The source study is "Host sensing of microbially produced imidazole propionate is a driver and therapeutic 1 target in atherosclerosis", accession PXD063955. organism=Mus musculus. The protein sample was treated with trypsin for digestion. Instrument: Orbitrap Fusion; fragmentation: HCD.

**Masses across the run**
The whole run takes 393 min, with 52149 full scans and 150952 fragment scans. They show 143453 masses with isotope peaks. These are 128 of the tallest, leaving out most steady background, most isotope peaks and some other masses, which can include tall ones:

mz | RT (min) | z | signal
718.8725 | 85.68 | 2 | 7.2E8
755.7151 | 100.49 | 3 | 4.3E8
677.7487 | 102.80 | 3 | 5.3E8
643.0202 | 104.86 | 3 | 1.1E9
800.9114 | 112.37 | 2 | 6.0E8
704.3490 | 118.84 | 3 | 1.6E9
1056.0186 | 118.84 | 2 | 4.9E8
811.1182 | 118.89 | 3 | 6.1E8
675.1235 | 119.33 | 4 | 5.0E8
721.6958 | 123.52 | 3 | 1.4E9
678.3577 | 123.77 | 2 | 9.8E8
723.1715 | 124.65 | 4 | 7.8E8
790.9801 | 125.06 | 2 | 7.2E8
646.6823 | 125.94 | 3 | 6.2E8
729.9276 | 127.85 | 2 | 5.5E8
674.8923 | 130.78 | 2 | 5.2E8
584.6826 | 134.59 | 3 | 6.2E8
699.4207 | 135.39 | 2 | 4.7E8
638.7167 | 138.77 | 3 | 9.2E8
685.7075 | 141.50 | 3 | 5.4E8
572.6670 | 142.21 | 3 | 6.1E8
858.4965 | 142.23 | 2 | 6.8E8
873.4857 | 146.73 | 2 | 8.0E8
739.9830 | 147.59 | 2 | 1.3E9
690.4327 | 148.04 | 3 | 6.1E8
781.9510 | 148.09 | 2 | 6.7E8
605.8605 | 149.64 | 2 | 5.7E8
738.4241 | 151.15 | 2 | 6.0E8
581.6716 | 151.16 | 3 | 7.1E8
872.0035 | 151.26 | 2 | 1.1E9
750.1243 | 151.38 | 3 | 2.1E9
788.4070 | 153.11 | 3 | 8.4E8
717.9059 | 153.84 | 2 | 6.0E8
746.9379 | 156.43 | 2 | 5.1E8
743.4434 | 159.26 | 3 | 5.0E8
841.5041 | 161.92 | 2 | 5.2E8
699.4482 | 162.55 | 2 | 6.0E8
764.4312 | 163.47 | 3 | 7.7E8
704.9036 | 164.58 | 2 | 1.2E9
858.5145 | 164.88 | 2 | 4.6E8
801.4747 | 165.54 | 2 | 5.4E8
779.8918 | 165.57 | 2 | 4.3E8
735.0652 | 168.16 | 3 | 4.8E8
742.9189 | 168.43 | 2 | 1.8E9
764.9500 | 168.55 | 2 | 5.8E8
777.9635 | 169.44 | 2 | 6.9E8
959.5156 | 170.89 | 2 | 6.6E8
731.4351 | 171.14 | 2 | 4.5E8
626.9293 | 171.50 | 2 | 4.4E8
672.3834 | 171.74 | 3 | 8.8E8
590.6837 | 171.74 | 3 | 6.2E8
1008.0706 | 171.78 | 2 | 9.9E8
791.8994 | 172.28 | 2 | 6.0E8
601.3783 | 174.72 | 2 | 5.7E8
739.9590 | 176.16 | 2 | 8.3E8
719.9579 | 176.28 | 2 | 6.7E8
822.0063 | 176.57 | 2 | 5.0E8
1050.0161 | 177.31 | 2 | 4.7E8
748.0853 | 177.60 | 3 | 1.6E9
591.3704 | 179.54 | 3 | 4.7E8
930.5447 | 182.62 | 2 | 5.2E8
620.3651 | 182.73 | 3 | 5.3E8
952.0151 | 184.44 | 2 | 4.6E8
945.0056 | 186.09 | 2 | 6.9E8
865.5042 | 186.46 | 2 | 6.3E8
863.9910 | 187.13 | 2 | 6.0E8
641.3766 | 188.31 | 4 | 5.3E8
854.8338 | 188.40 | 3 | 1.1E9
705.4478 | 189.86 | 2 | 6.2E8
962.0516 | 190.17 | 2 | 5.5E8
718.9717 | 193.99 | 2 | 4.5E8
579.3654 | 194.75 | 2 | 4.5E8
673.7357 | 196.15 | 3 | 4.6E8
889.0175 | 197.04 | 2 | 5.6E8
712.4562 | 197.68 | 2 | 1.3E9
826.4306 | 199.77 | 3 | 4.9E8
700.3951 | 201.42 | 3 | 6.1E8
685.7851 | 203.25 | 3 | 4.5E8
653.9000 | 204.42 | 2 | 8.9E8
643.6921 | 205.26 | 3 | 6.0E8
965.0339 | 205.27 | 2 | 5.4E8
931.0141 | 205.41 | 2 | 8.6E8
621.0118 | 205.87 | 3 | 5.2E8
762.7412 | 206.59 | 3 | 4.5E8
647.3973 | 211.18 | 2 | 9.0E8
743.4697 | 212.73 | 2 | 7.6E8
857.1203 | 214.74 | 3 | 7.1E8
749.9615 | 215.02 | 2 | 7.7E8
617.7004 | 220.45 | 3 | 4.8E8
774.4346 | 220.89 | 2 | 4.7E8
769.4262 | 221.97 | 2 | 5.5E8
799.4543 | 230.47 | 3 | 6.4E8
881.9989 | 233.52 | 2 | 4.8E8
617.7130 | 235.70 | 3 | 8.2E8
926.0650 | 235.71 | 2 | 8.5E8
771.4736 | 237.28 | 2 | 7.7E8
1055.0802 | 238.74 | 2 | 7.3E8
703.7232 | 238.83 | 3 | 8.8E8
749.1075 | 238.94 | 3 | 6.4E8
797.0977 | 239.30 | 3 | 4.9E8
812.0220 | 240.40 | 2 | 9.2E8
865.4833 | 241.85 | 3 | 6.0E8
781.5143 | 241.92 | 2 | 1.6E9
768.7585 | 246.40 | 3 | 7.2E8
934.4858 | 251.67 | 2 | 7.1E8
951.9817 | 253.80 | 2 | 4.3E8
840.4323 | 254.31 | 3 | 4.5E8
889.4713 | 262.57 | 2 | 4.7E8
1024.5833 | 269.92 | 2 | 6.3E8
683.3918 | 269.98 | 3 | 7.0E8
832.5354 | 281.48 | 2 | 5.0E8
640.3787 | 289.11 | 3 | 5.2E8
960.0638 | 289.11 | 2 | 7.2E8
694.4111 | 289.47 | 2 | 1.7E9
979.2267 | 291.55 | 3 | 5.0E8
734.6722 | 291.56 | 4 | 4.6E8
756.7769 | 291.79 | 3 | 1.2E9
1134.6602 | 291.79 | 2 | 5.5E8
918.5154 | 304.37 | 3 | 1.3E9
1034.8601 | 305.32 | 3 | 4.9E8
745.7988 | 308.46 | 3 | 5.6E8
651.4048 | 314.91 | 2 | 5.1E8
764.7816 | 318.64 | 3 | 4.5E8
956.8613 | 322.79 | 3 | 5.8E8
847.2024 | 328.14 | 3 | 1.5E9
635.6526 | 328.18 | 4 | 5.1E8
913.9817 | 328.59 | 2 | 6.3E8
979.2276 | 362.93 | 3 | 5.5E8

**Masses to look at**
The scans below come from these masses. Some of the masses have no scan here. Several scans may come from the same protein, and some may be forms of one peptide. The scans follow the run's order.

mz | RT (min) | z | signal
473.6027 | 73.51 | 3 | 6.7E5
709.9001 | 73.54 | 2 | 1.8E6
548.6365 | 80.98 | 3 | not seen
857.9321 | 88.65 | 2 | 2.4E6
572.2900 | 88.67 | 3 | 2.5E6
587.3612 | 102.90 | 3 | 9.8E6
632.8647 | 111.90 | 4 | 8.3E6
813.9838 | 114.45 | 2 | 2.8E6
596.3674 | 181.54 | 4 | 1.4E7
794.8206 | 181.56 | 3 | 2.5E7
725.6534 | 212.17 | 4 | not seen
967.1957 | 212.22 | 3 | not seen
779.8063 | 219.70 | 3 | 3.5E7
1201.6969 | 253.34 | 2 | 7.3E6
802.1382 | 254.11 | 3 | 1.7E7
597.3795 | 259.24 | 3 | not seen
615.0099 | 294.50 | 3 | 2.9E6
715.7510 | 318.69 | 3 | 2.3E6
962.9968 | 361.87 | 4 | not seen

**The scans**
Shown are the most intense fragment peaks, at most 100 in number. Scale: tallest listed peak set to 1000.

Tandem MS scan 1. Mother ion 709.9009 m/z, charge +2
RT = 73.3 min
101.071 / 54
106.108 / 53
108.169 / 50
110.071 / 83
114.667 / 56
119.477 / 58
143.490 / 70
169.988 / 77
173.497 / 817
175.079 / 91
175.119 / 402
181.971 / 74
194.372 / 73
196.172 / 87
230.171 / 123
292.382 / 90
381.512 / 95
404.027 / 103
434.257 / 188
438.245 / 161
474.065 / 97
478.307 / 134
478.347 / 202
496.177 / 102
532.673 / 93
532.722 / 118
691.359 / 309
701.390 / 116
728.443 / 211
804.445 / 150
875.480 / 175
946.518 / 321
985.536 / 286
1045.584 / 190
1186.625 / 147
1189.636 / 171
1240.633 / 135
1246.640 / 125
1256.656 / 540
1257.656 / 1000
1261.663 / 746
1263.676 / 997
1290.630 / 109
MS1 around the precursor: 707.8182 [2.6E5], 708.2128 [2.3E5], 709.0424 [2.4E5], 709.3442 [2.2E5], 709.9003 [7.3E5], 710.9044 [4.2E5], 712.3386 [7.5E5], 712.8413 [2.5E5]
Best match: [TMTpro]-EQEIAAVQAR
Certainty: 0.99
Marked peaks: 175.119 is y_1, 946.518 is b_6, 691.359 is b_3, 985.536 is y_9, 728.443 is y_7, 1045.584 is b_7, 434.257 is b_1, 875.480 is b_5, 804.445 is b_4, 701.390 is prec-NH3++, 101.071 is imm. Q

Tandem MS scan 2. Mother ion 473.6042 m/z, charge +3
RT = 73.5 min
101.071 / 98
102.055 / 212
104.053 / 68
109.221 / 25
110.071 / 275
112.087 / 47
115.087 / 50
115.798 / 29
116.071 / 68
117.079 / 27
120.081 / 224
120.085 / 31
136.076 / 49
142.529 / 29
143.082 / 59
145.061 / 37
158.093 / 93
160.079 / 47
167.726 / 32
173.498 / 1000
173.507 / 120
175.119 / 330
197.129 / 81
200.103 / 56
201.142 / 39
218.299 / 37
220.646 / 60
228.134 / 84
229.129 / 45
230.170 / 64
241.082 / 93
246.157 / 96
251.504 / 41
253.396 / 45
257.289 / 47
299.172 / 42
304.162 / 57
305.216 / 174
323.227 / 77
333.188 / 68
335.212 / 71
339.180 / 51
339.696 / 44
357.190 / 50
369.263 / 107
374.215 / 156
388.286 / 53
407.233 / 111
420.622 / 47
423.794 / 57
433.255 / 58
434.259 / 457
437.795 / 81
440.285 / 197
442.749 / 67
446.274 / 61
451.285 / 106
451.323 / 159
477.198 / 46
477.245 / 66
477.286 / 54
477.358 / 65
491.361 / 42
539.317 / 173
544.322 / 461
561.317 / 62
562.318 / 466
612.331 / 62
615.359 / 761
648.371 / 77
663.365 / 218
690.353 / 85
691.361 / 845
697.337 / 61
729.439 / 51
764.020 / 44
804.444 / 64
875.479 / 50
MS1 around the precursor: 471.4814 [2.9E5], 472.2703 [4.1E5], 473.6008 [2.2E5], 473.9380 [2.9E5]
The same neutral mass as scan 1, at another charge and at about the same time. Shared peaks include that scan's b_1, b_3, b_4, b_5 and y_1.
Best match: [TMTpro]-EQEIAAVQAR
Certainty: 0.99
Marked peaks: 691.361 is b_3, 615.359 is y_6, 562.318 is b_2, 544.322 is y_5, 434.259 is b_1, 175.119 is y_1, 663.365 is a_3, 102.055 is imm. E, 305.216 is cleaved tag, 374.215 is y_3, 101.071 is imm. Q, 246.157 is y_2, 158.093 is y_1-NH3, 228.134 is internal-VQ, 804.444 is b_4, 143.082 is internal-AA, 200.103 is internal-QA, 875.479 is b_5, 357.190 is y_3-NH3, 115.087 is internal-AA-CO, 112.087 is imm. R-NH3, 229.129 is y_2-NH3, 299.172 is internal-AVQ

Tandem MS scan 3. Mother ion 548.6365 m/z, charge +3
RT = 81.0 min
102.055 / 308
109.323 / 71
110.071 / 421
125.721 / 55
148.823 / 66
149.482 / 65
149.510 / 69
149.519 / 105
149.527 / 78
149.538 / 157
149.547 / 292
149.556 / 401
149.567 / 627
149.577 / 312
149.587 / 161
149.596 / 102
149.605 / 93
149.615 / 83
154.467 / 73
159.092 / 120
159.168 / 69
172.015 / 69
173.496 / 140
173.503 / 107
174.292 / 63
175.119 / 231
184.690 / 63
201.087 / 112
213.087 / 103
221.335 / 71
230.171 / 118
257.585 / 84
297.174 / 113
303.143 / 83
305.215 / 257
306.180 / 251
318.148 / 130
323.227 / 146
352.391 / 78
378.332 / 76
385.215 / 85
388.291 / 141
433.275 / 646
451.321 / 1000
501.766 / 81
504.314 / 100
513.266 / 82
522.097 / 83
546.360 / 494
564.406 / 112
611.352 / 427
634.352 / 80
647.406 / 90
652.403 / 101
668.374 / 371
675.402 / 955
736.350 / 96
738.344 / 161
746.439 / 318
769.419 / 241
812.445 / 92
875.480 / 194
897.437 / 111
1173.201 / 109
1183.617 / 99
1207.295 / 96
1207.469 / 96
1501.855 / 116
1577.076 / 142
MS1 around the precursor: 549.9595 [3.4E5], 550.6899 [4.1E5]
Best match: [TMTpro]-QLEAETGC[Carbamidomethyl]K[TMTpro]
Certainty: 0.99
Marked peaks: 451.321 is y_1, 675.402 is b_3, 433.275 is b_1, 546.360 is b_2, 611.352 is y_2, 668.374 is y_3, 746.439 is b_4, 102.055 is imm. E, 305.215 is cleaved tag, 306.180 is y_2++, 769.419 is y_4, 875.480 is b_5, 647.406 is a_3, 385.215 is y_4++

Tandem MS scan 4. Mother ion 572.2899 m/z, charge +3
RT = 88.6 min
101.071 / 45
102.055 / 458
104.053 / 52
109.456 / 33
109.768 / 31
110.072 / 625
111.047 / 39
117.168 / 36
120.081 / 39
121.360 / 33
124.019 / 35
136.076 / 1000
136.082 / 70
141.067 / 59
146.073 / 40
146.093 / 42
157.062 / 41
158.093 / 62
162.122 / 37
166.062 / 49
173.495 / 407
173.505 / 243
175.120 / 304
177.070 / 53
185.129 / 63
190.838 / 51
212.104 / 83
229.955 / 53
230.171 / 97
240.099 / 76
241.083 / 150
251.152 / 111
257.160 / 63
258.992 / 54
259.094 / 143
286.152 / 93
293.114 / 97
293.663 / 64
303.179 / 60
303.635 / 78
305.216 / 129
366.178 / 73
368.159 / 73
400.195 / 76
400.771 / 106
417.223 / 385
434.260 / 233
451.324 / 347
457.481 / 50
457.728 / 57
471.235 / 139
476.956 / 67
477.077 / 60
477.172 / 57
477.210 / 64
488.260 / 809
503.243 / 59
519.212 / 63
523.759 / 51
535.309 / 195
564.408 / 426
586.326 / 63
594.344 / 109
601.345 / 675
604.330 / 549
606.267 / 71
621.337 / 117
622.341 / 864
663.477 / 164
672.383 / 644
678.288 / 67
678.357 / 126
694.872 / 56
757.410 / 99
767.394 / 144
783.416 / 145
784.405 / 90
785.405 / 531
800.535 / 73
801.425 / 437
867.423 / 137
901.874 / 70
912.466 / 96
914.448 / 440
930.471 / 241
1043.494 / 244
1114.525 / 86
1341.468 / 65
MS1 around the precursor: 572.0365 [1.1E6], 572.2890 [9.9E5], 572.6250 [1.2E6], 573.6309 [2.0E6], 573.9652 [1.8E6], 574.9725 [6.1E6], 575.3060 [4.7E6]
Best match: [TMTpro]-ETSYEEALANQR
Certainty: 0.99
Marked peaks: 136.076 is imm. Y, 622.341 is b_3, 488.260 is y_4, 601.345 is y_5, 672.383 is y_6, 604.330 is b_3-H2O, 785.405 is b_4, 102.055 is imm. E, 914.448 is b_5, 801.425 is y_7, 417.223 is y_3, 175.120 is y_1, 1043.494 is b_6, 930.471 is y_8, 434.260 is b_1, 535.309 is b_2, 241.083 is internal-EE-H2O, 783.416 is y_7-H2O, 767.394 is b_4-H2O, 259.094 is internal-EE, 471.235 is y_4-NH3, 305.216 is cleaved tag, 594.344 is a_3, 757.410 is a_4, 293.114 is internal-YE, 912.466 is y_8-H2O, 286.152 is y_2-NH3, 784.405 is y_7-NH3, 1114.525 is b_7, 400.195 is y_3-NH3, 185.129 is internal-AL, 158.093 is y_1-NH3, 303.179 is y_2, 101.071 is imm. Q

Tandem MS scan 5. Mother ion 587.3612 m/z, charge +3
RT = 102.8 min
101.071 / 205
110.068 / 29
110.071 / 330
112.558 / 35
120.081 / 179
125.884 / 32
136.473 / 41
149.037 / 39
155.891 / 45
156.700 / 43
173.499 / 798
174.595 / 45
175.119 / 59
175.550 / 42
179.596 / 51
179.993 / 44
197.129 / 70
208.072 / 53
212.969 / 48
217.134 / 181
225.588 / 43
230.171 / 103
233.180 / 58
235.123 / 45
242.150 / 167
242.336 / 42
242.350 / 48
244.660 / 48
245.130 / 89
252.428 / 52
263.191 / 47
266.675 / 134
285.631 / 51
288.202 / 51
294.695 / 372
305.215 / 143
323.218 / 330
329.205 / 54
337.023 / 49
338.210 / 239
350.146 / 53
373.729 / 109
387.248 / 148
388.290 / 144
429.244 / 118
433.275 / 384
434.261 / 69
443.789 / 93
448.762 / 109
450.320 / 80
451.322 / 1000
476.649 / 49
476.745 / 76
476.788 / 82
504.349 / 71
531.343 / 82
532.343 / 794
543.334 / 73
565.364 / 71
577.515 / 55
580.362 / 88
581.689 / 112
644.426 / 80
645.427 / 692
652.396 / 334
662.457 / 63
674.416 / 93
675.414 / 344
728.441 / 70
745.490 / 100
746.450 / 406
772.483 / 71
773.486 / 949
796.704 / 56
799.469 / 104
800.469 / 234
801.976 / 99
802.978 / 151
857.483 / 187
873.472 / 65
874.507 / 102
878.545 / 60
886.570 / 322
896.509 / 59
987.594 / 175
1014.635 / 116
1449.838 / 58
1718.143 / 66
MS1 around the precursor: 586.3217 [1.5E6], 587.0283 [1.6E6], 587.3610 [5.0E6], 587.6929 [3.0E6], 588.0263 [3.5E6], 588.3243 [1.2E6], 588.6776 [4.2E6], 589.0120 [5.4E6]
Best match: [TMTpro]-QVLQLQASHK[TMTpro]
Certainty: 0.99
Marked peaks: 451.322 is y_1, 773.486 is b_4, 532.343 is b_2, 645.427 is b_3, 746.450 is y_4, 433.275 is b_1, 294.695 is y_2++, 675.414 is y_3, 110.071 is imm. H, 886.570 is b_5, 338.210 is y_3++, 101.071 is imm. Q, 857.483 is y_5-NH3, 987.594 is y_6, 242.150 is internal-LQ, 305.215 is cleaved tag, 429.244 is y_5-NH3++, 1014.635 is b_6, 581.689 is prec-NH3+++, 373.729 is y_4++, 874.507 is y_5, 745.490 is a_4, 504.349 is a_2, 728.441 is y_4-H2O, 329.205 is y_3-H2O++

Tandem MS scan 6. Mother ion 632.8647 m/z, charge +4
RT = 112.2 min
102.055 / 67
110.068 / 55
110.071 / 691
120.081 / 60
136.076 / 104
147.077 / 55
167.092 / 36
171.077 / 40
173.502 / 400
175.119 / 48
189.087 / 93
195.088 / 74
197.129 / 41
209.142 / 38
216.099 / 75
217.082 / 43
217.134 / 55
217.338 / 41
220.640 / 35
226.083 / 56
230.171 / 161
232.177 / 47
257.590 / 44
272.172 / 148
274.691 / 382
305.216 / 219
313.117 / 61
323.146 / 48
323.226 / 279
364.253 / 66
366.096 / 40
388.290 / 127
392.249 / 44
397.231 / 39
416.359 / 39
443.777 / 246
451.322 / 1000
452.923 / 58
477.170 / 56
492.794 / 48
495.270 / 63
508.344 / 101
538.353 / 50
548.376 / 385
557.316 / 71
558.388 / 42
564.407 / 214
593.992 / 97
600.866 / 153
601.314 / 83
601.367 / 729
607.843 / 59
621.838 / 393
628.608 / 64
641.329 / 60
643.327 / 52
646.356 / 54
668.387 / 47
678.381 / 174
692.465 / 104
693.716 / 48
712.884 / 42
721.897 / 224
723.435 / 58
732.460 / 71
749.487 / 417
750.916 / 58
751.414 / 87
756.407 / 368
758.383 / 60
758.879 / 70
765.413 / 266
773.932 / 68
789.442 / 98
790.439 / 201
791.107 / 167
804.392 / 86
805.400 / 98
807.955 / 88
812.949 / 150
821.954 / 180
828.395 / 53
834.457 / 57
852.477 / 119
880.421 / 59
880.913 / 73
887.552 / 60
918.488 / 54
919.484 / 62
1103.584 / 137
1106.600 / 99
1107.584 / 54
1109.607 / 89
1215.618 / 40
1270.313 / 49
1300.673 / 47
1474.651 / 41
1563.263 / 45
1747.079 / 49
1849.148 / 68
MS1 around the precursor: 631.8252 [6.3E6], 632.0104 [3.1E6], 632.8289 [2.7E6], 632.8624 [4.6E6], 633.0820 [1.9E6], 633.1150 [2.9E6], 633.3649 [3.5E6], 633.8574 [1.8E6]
Best match: [TMTpro]-SK[TMTpro]C[Carbamidomethyl]EELSSLHGQLK[TMTpro]
Certainty: 0.99
Marked peaks: 451.322 is y_1, 110.071 is imm. H, 749.487 is y_4, 621.838 is b_5++, 756.407 is b_8-H2O++, 765.413 is b_8++, 443.777 is y_5++, 721.897 is b_7++, 305.216 is cleaved tag, 564.407 is y_2, 821.954 is b_9++, 678.381 is b_6++, 812.949 is b_9-H2O++, 692.465 is y_3, 593.992 is b_10+++, 732.460 is y_4-NH3, 557.316 is b_4++, 102.055 is imm. E, 364.253 is a_1, 628.608 is prec-NH3++++, 323.146 is internal-HGQ, 492.794 is b_3++, 392.249 is b_1

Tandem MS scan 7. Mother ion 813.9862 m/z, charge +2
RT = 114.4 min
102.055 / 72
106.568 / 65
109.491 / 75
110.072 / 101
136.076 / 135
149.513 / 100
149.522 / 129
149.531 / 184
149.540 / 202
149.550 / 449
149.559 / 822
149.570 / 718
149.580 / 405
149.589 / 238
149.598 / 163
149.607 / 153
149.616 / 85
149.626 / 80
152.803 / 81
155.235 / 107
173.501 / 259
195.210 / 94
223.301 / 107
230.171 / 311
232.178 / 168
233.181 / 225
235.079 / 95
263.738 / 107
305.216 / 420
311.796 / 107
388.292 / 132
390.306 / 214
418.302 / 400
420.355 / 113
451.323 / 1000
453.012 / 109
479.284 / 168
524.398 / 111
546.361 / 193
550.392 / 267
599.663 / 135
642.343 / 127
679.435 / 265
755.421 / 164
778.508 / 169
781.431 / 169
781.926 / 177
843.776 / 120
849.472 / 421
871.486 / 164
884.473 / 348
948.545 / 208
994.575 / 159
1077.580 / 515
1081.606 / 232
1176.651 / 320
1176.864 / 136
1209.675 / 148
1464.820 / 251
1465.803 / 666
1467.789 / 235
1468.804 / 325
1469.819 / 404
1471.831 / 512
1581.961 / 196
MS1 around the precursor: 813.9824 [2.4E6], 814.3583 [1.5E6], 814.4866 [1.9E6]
Best match: [TMTpro]-LQSSEVEVK[TMTpro]
Certainty: 0.99
Marked peaks: 451.323 is y_1, 1077.580 is b_7, 849.472 is b_5, 305.216 is cleaved tag, 418.302 is b_1, 1176.651 is b_8, 550.392 is y_2, 679.435 is y_3, 1081.606 is y_7, 390.306 is a_1, 948.545 is b_6, 546.361 is b_2, 778.508 is y_4, 994.575 is y_6, 1209.675 is y_8, 102.055 is imm. E

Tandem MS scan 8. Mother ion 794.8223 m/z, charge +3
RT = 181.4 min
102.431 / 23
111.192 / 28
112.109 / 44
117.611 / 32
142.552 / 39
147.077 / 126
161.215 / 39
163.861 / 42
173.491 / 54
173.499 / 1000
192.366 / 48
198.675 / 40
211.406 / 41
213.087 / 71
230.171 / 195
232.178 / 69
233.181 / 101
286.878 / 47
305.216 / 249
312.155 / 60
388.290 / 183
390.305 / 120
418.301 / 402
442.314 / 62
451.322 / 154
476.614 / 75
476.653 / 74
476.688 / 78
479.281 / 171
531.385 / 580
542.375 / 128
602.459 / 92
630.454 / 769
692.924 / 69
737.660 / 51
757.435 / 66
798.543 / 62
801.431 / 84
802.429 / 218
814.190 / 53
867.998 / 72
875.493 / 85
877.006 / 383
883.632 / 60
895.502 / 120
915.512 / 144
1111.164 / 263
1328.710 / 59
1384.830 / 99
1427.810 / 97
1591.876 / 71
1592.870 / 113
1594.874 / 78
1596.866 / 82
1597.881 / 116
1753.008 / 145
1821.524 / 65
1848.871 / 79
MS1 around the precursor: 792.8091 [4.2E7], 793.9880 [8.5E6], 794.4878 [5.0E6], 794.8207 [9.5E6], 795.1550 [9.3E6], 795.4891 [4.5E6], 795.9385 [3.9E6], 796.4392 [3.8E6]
Best match: [TMTpro]-LLVPAAEGEDSLK[TMTpro]K[TMTpro]
Certainty: 0.99
Marked peaks: 630.454 is b_3, 531.385 is b_2, 418.301 is b_1, 877.006 is y_11++, 305.216 is cleaved tag, 451.322 is y_1, 1753.008 is y_11, 542.375 is y_4++, 390.305 is a_1, 1384.830 is y_7, 602.459 is a_3, 867.998 is y_11-H2O++, 692.924 is y_7++, 442.314 is y_2++, 798.543 is b_5, 883.632 is y_2

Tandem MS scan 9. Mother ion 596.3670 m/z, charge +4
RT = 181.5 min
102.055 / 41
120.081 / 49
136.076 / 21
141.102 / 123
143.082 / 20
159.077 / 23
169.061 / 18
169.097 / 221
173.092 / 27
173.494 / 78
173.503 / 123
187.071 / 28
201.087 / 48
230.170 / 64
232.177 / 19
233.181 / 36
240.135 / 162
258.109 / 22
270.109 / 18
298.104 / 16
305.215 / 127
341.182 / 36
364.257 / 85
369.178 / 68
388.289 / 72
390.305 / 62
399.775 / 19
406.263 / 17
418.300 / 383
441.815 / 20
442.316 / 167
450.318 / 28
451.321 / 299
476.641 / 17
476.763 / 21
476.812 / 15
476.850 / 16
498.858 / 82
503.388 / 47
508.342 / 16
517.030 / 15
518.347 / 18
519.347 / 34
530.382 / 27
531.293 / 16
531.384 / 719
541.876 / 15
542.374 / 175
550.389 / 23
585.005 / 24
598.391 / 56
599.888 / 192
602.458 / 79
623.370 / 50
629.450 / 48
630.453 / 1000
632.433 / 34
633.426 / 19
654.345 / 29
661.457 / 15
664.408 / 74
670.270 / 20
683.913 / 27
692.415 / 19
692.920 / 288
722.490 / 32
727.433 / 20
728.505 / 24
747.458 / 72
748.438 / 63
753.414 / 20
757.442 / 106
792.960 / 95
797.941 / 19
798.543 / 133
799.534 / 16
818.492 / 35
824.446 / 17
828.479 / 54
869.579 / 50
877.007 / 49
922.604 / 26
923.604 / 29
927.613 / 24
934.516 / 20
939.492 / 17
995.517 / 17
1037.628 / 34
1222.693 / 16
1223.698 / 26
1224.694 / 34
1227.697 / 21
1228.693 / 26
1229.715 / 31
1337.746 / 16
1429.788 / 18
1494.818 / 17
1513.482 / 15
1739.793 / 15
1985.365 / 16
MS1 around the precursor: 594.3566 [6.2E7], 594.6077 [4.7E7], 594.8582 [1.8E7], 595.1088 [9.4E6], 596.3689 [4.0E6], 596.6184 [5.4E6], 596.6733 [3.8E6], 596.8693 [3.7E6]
The same neutral mass as scan 8, at another charge and at about the same time. Recurring here: that scan's b_2, b_3, b_5, y_1, y_2++, y_4++, y_7++ and y_11++.
Best match: [TMTpro]-LLVPAAEGEDSLK[TMTpro]K[TMTpro]
Certainty: 0.99
Marked peaks: 630.453 is b_3, 531.384 is b_2, 418.300 is b_1, 451.321 is y_1, 692.920 is y_7++, 169.097 is internal-PA, 599.888 is y_5++, 542.374 is y_4++, 442.316 is y_2++, 240.135 is internal-PAA, 798.543 is b_5, 305.215 is cleaved tag, 141.102 is internal-PA-CO, 757.442 is y_8++, 792.960 is y_9++, 498.858 is y_3++, 602.458 is a_3, 664.408 is y_6++, 369.178 is internal-PAAE, 748.438 is y_8-H2O++, 390.305 is a_1, 828.479 is y_10++, 869.579 is b_6, 877.007 is y_11++, 201.087 is internal-AE, 503.388 is a_2, 102.055 is imm. E, 1037.628 is b_8-H2O, 187.071 is internal-EG, 683.913 is y_7-H2O++, 173.092 is internal-AE-CO, 585.005 is y_11+++, 159.077 is internal-EG-CO, 258.109 is internal-AEG, 143.082 is internal-AA, 633.426 is internal-SLK[TMTpro], 169.061 is internal-EG-H2O

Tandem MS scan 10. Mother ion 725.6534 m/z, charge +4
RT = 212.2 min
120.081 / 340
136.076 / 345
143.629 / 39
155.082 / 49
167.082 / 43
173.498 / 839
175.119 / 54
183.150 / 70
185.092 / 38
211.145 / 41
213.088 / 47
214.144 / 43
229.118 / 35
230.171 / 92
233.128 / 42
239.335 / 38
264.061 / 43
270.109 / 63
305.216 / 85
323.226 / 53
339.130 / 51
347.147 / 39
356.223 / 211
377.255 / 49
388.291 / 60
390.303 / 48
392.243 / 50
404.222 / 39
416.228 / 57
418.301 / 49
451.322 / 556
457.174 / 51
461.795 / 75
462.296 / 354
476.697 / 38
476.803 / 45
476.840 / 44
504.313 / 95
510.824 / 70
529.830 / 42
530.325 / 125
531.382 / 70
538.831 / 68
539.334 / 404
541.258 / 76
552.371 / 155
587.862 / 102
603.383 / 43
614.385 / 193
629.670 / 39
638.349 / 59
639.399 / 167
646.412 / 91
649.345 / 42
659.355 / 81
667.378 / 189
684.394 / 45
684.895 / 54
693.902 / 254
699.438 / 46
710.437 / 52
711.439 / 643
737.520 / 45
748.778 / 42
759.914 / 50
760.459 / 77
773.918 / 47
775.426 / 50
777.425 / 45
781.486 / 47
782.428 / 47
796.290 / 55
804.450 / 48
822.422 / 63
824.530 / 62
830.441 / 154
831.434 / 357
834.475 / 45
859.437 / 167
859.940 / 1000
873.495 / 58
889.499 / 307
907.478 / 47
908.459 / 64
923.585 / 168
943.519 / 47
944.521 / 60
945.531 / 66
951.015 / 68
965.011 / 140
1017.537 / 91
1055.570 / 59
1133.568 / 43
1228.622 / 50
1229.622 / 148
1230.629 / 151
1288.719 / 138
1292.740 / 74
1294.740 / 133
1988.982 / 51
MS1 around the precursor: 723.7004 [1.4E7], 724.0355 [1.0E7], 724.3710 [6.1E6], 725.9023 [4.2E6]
Best match: [TMTpro]-K[TMTpro]GEPGPPDC[Carbamidomethyl]DGPLFLPYK[TMTpro]
Certainty: 0.99
Marked peaks: 859.940 is b_11++, 711.439 is y_3, 451.322 is y_1, 539.334 is b_5++, 831.434 is b_10++, 462.296 is b_3++, 136.076 is imm. Y, 120.081 is imm. F, 693.902 is b_8++, 356.223 is y_3++, 614.385 is y_2, 923.585 is b_3, 965.011 is b_13++, 530.325 is b_5-H2O++, 587.862 is b_6++, 305.216 is cleaved tag, 510.824 is b_4++, 183.150 is internal-PL-CO, 908.459 is b_12++, 270.109 is internal-DGP, 822.422 is b_10-H2O++, 824.530 is y_4, 684.895 is b_8-H2O++, 155.082 is internal-PG, 773.918 is b_9++, 213.088 is internal-PD, 737.520 is b_1, 211.145 is internal-PL, 185.092 is internal-PD-CO

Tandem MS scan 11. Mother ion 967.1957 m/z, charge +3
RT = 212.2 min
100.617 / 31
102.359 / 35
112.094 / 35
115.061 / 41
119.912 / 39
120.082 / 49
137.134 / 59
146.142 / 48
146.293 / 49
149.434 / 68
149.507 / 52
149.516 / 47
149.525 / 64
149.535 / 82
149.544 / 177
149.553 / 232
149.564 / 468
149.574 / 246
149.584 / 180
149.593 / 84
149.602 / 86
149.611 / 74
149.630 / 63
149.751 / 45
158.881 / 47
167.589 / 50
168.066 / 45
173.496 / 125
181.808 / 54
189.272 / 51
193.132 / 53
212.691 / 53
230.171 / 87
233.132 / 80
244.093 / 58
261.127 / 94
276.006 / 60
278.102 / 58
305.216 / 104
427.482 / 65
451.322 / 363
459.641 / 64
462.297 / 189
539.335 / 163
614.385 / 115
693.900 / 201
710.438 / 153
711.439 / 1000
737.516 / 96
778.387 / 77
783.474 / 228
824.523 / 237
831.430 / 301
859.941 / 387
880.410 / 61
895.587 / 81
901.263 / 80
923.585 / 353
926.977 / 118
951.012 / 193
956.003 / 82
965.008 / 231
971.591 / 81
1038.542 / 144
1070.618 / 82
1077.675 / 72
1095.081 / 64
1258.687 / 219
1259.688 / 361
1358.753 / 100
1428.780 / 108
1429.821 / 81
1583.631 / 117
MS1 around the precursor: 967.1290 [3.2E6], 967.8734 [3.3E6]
Same neutral mass as scan 10, in a different charge state and at about the same time. The peaks in common include that scan's b_8++, b_10++, b_11++, b_13++, y_1, y_2, y_3 and y_4.
Best match: [TMTpro]-K[TMTpro]GEPGPPDC[Carbamidomethyl]DGPLFLPYK[TMTpro]
Certainty: 0.90
Marked peaks: 711.439 is y_3, 859.941 is b_11++, 451.322 is y_1, 923.585 is b_3, 831.430 is b_10++, 824.523 is y_4, 965.008 is b_13++, 693.900 is b_8++, 462.297 is b_3++, 539.335 is b_5++, 1038.542 is b_14++, 614.385 is y_2, 305.216 is cleaved tag, 737.516 is b_1, 261.127 is internal-PY, 956.003 is b_13-H2O++, 895.587 is a_3, 971.591 is y_5, 1095.081 is b_15++, 120.082 is imm. F

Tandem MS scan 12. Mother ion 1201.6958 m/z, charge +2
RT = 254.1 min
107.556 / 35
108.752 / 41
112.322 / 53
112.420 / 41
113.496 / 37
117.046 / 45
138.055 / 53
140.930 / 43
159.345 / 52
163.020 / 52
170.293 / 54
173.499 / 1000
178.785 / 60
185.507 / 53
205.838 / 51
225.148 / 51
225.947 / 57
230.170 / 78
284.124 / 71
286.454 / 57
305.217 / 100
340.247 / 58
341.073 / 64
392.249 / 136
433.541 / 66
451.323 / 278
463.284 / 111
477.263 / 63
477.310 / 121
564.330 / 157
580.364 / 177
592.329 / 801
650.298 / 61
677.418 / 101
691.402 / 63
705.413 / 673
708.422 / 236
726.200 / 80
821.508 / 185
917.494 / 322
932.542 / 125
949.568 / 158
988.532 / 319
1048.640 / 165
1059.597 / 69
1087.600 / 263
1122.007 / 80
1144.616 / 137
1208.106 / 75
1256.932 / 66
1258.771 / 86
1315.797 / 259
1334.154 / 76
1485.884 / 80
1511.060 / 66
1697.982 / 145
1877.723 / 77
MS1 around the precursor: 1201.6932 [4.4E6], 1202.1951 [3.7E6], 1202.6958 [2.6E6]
Best match: [TMTpro]-SAELPDAVGPIVQLQEK[TMTpro]
Certainty: 0.99
Marked peaks: 592.329 is b_3, 705.413 is b_4, 917.494 is b_6, 988.532 is b_7, 451.323 is y_1, 1087.600 is b_8, 1315.797 is y_9, 708.422 is y_3, 821.508 is y_4, 580.364 is y_2, 1048.640 is y_6, 949.568 is y_5, 564.330 is a_3, 1697.982 is y_13, 1144.616 is b_9, 392.249 is b_1, 932.542 is y_5-NH3, 463.284 is b_2, 677.418 is a_4, 305.217 is cleaved tag, 1258.771 is y_8, 284.124 is internal-PDA, 691.402 is y_3-NH3

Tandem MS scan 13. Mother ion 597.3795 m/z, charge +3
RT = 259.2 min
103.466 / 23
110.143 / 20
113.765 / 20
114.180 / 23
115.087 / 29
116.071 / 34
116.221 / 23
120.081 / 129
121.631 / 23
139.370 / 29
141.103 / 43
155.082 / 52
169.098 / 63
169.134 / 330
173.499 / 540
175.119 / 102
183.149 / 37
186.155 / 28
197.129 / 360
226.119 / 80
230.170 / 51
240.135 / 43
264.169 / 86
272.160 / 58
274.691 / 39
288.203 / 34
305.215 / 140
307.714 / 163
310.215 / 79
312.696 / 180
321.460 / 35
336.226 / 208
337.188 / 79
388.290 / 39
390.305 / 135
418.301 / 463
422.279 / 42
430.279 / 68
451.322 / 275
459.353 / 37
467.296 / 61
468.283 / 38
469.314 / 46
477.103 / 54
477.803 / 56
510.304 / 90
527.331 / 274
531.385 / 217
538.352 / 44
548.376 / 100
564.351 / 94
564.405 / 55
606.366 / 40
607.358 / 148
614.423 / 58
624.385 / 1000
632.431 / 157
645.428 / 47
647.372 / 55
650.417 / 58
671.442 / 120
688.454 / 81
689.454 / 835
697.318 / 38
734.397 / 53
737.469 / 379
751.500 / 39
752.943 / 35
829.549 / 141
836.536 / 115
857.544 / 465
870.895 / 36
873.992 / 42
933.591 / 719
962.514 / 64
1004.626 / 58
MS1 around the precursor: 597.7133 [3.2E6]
Best match: [TMTpro]-IITGPAPVLPPAALR
Certainty: 0.99
Marked peaks: 624.385 is y_6, 689.454 is b_4, 933.591 is y_9, 857.544 is b_6, 418.301 is b_1, 737.469 is y_7, 197.129 is internal-PV, 169.134 is internal-PV-CO, 527.331 is y_5, 531.385 is b_2, 312.696 is y_6++, 632.431 is b_3, 607.358 is y_6-NH3, 829.549 is a_6, 305.215 is cleaved tag, 390.305 is a_1, 671.442 is b_4-H2O, 836.536 is y_8, 175.119 is y_1, 510.304 is y_5-NH3, 264.169 is y_5++, 226.119 is internal-GPA, 337.188 is internal-PPAA, 310.215 is internal-PVL, 430.279 is y_4, 169.098 is internal-PA, 467.296 is y_9++, 272.160 is internal-ITG, 1004.626 is y_10, 614.423 is b_3-H2O, 155.082 is internal-GP, 141.103 is internal-PA-CO, 240.135 is internal-PAA, 288.203 is y_2

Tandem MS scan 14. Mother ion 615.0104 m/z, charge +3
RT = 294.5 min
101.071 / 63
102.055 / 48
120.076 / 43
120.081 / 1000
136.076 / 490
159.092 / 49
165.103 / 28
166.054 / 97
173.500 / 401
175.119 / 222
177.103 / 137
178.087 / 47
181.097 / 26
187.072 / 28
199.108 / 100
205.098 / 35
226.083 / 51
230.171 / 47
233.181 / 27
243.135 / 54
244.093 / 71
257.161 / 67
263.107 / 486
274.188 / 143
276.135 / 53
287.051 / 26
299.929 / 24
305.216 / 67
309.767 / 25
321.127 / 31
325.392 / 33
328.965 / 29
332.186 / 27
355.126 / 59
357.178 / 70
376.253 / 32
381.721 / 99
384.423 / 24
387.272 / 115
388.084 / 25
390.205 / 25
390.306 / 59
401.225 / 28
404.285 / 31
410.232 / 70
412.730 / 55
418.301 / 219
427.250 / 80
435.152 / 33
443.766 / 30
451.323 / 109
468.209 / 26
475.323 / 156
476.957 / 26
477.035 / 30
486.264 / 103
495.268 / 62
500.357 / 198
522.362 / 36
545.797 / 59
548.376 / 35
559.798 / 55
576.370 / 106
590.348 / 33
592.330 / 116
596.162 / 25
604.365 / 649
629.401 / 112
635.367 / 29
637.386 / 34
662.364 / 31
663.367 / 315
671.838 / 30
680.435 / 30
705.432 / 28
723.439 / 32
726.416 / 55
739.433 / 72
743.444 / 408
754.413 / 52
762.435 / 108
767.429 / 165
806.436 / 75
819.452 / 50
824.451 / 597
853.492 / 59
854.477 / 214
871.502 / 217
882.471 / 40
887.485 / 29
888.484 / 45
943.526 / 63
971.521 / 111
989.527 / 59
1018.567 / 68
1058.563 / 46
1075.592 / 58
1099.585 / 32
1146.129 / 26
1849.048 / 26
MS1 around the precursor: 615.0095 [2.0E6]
Best match: unassigned

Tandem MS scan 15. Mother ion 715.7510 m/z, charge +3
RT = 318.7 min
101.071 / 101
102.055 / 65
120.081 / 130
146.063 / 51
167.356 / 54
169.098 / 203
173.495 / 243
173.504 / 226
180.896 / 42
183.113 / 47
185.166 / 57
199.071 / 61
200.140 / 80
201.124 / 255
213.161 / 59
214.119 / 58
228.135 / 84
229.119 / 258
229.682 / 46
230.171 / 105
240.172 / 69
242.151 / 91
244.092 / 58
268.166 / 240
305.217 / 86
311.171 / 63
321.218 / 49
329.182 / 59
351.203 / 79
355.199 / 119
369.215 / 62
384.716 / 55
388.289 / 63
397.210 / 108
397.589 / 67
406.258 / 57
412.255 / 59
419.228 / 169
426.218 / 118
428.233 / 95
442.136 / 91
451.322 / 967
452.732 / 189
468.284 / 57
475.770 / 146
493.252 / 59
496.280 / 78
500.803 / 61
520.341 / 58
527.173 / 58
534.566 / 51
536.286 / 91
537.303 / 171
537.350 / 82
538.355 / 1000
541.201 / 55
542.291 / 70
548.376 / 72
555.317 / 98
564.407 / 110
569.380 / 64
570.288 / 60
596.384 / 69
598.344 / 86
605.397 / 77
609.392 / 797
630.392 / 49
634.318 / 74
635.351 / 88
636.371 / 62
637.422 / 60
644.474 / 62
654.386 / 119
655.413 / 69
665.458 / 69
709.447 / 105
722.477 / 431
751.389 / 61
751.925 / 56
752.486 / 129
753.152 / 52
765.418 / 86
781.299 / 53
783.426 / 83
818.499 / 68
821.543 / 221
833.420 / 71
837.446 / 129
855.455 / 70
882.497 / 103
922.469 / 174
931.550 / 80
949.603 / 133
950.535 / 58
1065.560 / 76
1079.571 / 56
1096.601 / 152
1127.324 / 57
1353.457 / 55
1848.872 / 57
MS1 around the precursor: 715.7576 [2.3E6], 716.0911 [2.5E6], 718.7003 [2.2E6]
Best match: VEPAVSSIVNSIQVLASK[TMTpro]
Certainty: 0.99
Marked peaks: 538.355 is y_2, 451.322 is y_1, 609.392 is y_3, 722.477 is y_4, 229.119 is b_2, 201.124 is a_2, 268.166 is internal-PAV, 821.543 is y_5, 949.603 is y_6, 355.199 is internal-PAVS, 397.210 is b_4, 882.497 is b_9, 101.071 is imm. Q, 555.317 is internal-PAVSSI, 305.217 is cleaved tag, 765.418 is b_8-H2O, 783.426 is b_8, 496.280 is b_5, 1065.560 is b_11-H2O, 102.055 is imm. E, 311.171 is internal-SIQ-H2O, 369.215 is a_4, 412.255 is internal-QVLA, 329.182 is internal-SIQ, 520.341 is y_2-H2O, 468.284 is a_5

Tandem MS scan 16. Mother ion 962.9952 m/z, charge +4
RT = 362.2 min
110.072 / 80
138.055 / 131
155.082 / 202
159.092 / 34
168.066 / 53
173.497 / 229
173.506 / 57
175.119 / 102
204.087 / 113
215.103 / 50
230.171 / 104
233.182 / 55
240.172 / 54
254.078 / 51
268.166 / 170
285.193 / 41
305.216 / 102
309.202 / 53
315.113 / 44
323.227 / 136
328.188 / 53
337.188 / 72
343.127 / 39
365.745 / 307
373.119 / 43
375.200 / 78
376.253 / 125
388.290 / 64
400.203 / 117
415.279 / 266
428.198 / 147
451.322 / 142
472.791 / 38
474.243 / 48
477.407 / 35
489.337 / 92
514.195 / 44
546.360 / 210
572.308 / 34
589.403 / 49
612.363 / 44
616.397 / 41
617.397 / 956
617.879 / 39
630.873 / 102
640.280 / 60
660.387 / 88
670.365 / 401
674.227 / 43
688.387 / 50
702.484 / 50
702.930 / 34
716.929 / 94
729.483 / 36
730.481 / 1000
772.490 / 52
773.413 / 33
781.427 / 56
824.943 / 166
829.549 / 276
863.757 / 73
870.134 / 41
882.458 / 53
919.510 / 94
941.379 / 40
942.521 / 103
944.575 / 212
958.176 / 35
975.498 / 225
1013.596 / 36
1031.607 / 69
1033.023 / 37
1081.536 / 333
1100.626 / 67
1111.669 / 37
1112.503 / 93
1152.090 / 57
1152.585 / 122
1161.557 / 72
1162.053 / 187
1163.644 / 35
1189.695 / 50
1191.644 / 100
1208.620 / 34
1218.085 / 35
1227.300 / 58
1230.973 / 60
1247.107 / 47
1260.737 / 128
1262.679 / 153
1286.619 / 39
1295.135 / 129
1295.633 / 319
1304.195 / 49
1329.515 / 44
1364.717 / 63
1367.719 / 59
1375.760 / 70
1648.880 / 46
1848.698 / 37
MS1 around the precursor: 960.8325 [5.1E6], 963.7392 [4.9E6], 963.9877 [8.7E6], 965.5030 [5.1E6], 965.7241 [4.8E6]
Best match: no peptide assigned

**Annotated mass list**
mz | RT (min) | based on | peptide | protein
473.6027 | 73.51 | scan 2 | [TMTpro]-EQEIAAVQAR | Rrbp1
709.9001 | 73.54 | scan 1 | [TMTpro]-EQEIAAVQAR | Rrbp1
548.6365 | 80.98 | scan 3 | [TMTpro]-QLEAETGC[Carbamidomethyl]K[TMTpro] | Qki
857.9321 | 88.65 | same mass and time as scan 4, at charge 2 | [TMTpro]-ETSYEEALANQR | Rrbp1
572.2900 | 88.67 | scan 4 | [TMTpro]-ETSYEEALANQR | Rrbp1
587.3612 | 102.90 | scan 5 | [TMTpro]-QVLQLQASHK[TMTpro] | Rrbp1
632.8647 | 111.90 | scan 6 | [TMTpro]-SK[TMTpro]C[Carbamidomethyl]EELSSLHGQLK[TMTpro] | Rrbp1
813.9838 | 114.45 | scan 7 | [TMTpro]-LQSSEVEVK[TMTpro] | Rrbp1
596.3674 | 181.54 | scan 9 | [TMTpro]-LLVPAAEGEDSLK[TMTpro]K[TMTpro] | Qki
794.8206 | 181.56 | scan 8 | [TMTpro]-LLVPAAEGEDSLK[TMTpro]K[TMTpro] | Qki
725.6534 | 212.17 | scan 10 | [TMTpro]-K[TMTpro]GEPGPPDC[Carbamidomethyl]DGPLFLPYK[TMTpro] | Rrbp1
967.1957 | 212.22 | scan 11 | [TMTpro]-K[TMTpro]GEPGPPDC[Carbamidomethyl]DGPLFLPYK[TMTpro] | Rrbp1
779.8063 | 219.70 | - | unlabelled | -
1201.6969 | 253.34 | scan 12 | [TMTpro]-SAELPDAVGPIVQLQEK[TMTpro] | Qki
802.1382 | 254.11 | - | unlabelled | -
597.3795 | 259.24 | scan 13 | [TMTpro]-IITGPAPVLPPAALR | Qki
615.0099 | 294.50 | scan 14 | unlabelled | -
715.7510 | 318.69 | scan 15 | VEPAVSSIVNSIQVLASK[TMTpro] | Rrbp1
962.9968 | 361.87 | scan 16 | unlabelled | -

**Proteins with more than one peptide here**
- Scans 1, 2, 4, 5, 6, 7, 10, 11 and 15: 7 peptides of Ribosome-binding protein 1 (Rrbp1, Q99PL5). These scans cover residues 35-46, 149-166, 837-854, 955-964, 1068-1077 and 1125-1147 of its 1605 residues.
- Scans 3, 8, 9, 12 and 13: 4 peptides of KH domain-containing RNA-binding protein QKI (Qki, Q9QYS9). These scans cover residues 69-85, 112-120, 178-191 and 228-242 of its 341 residues.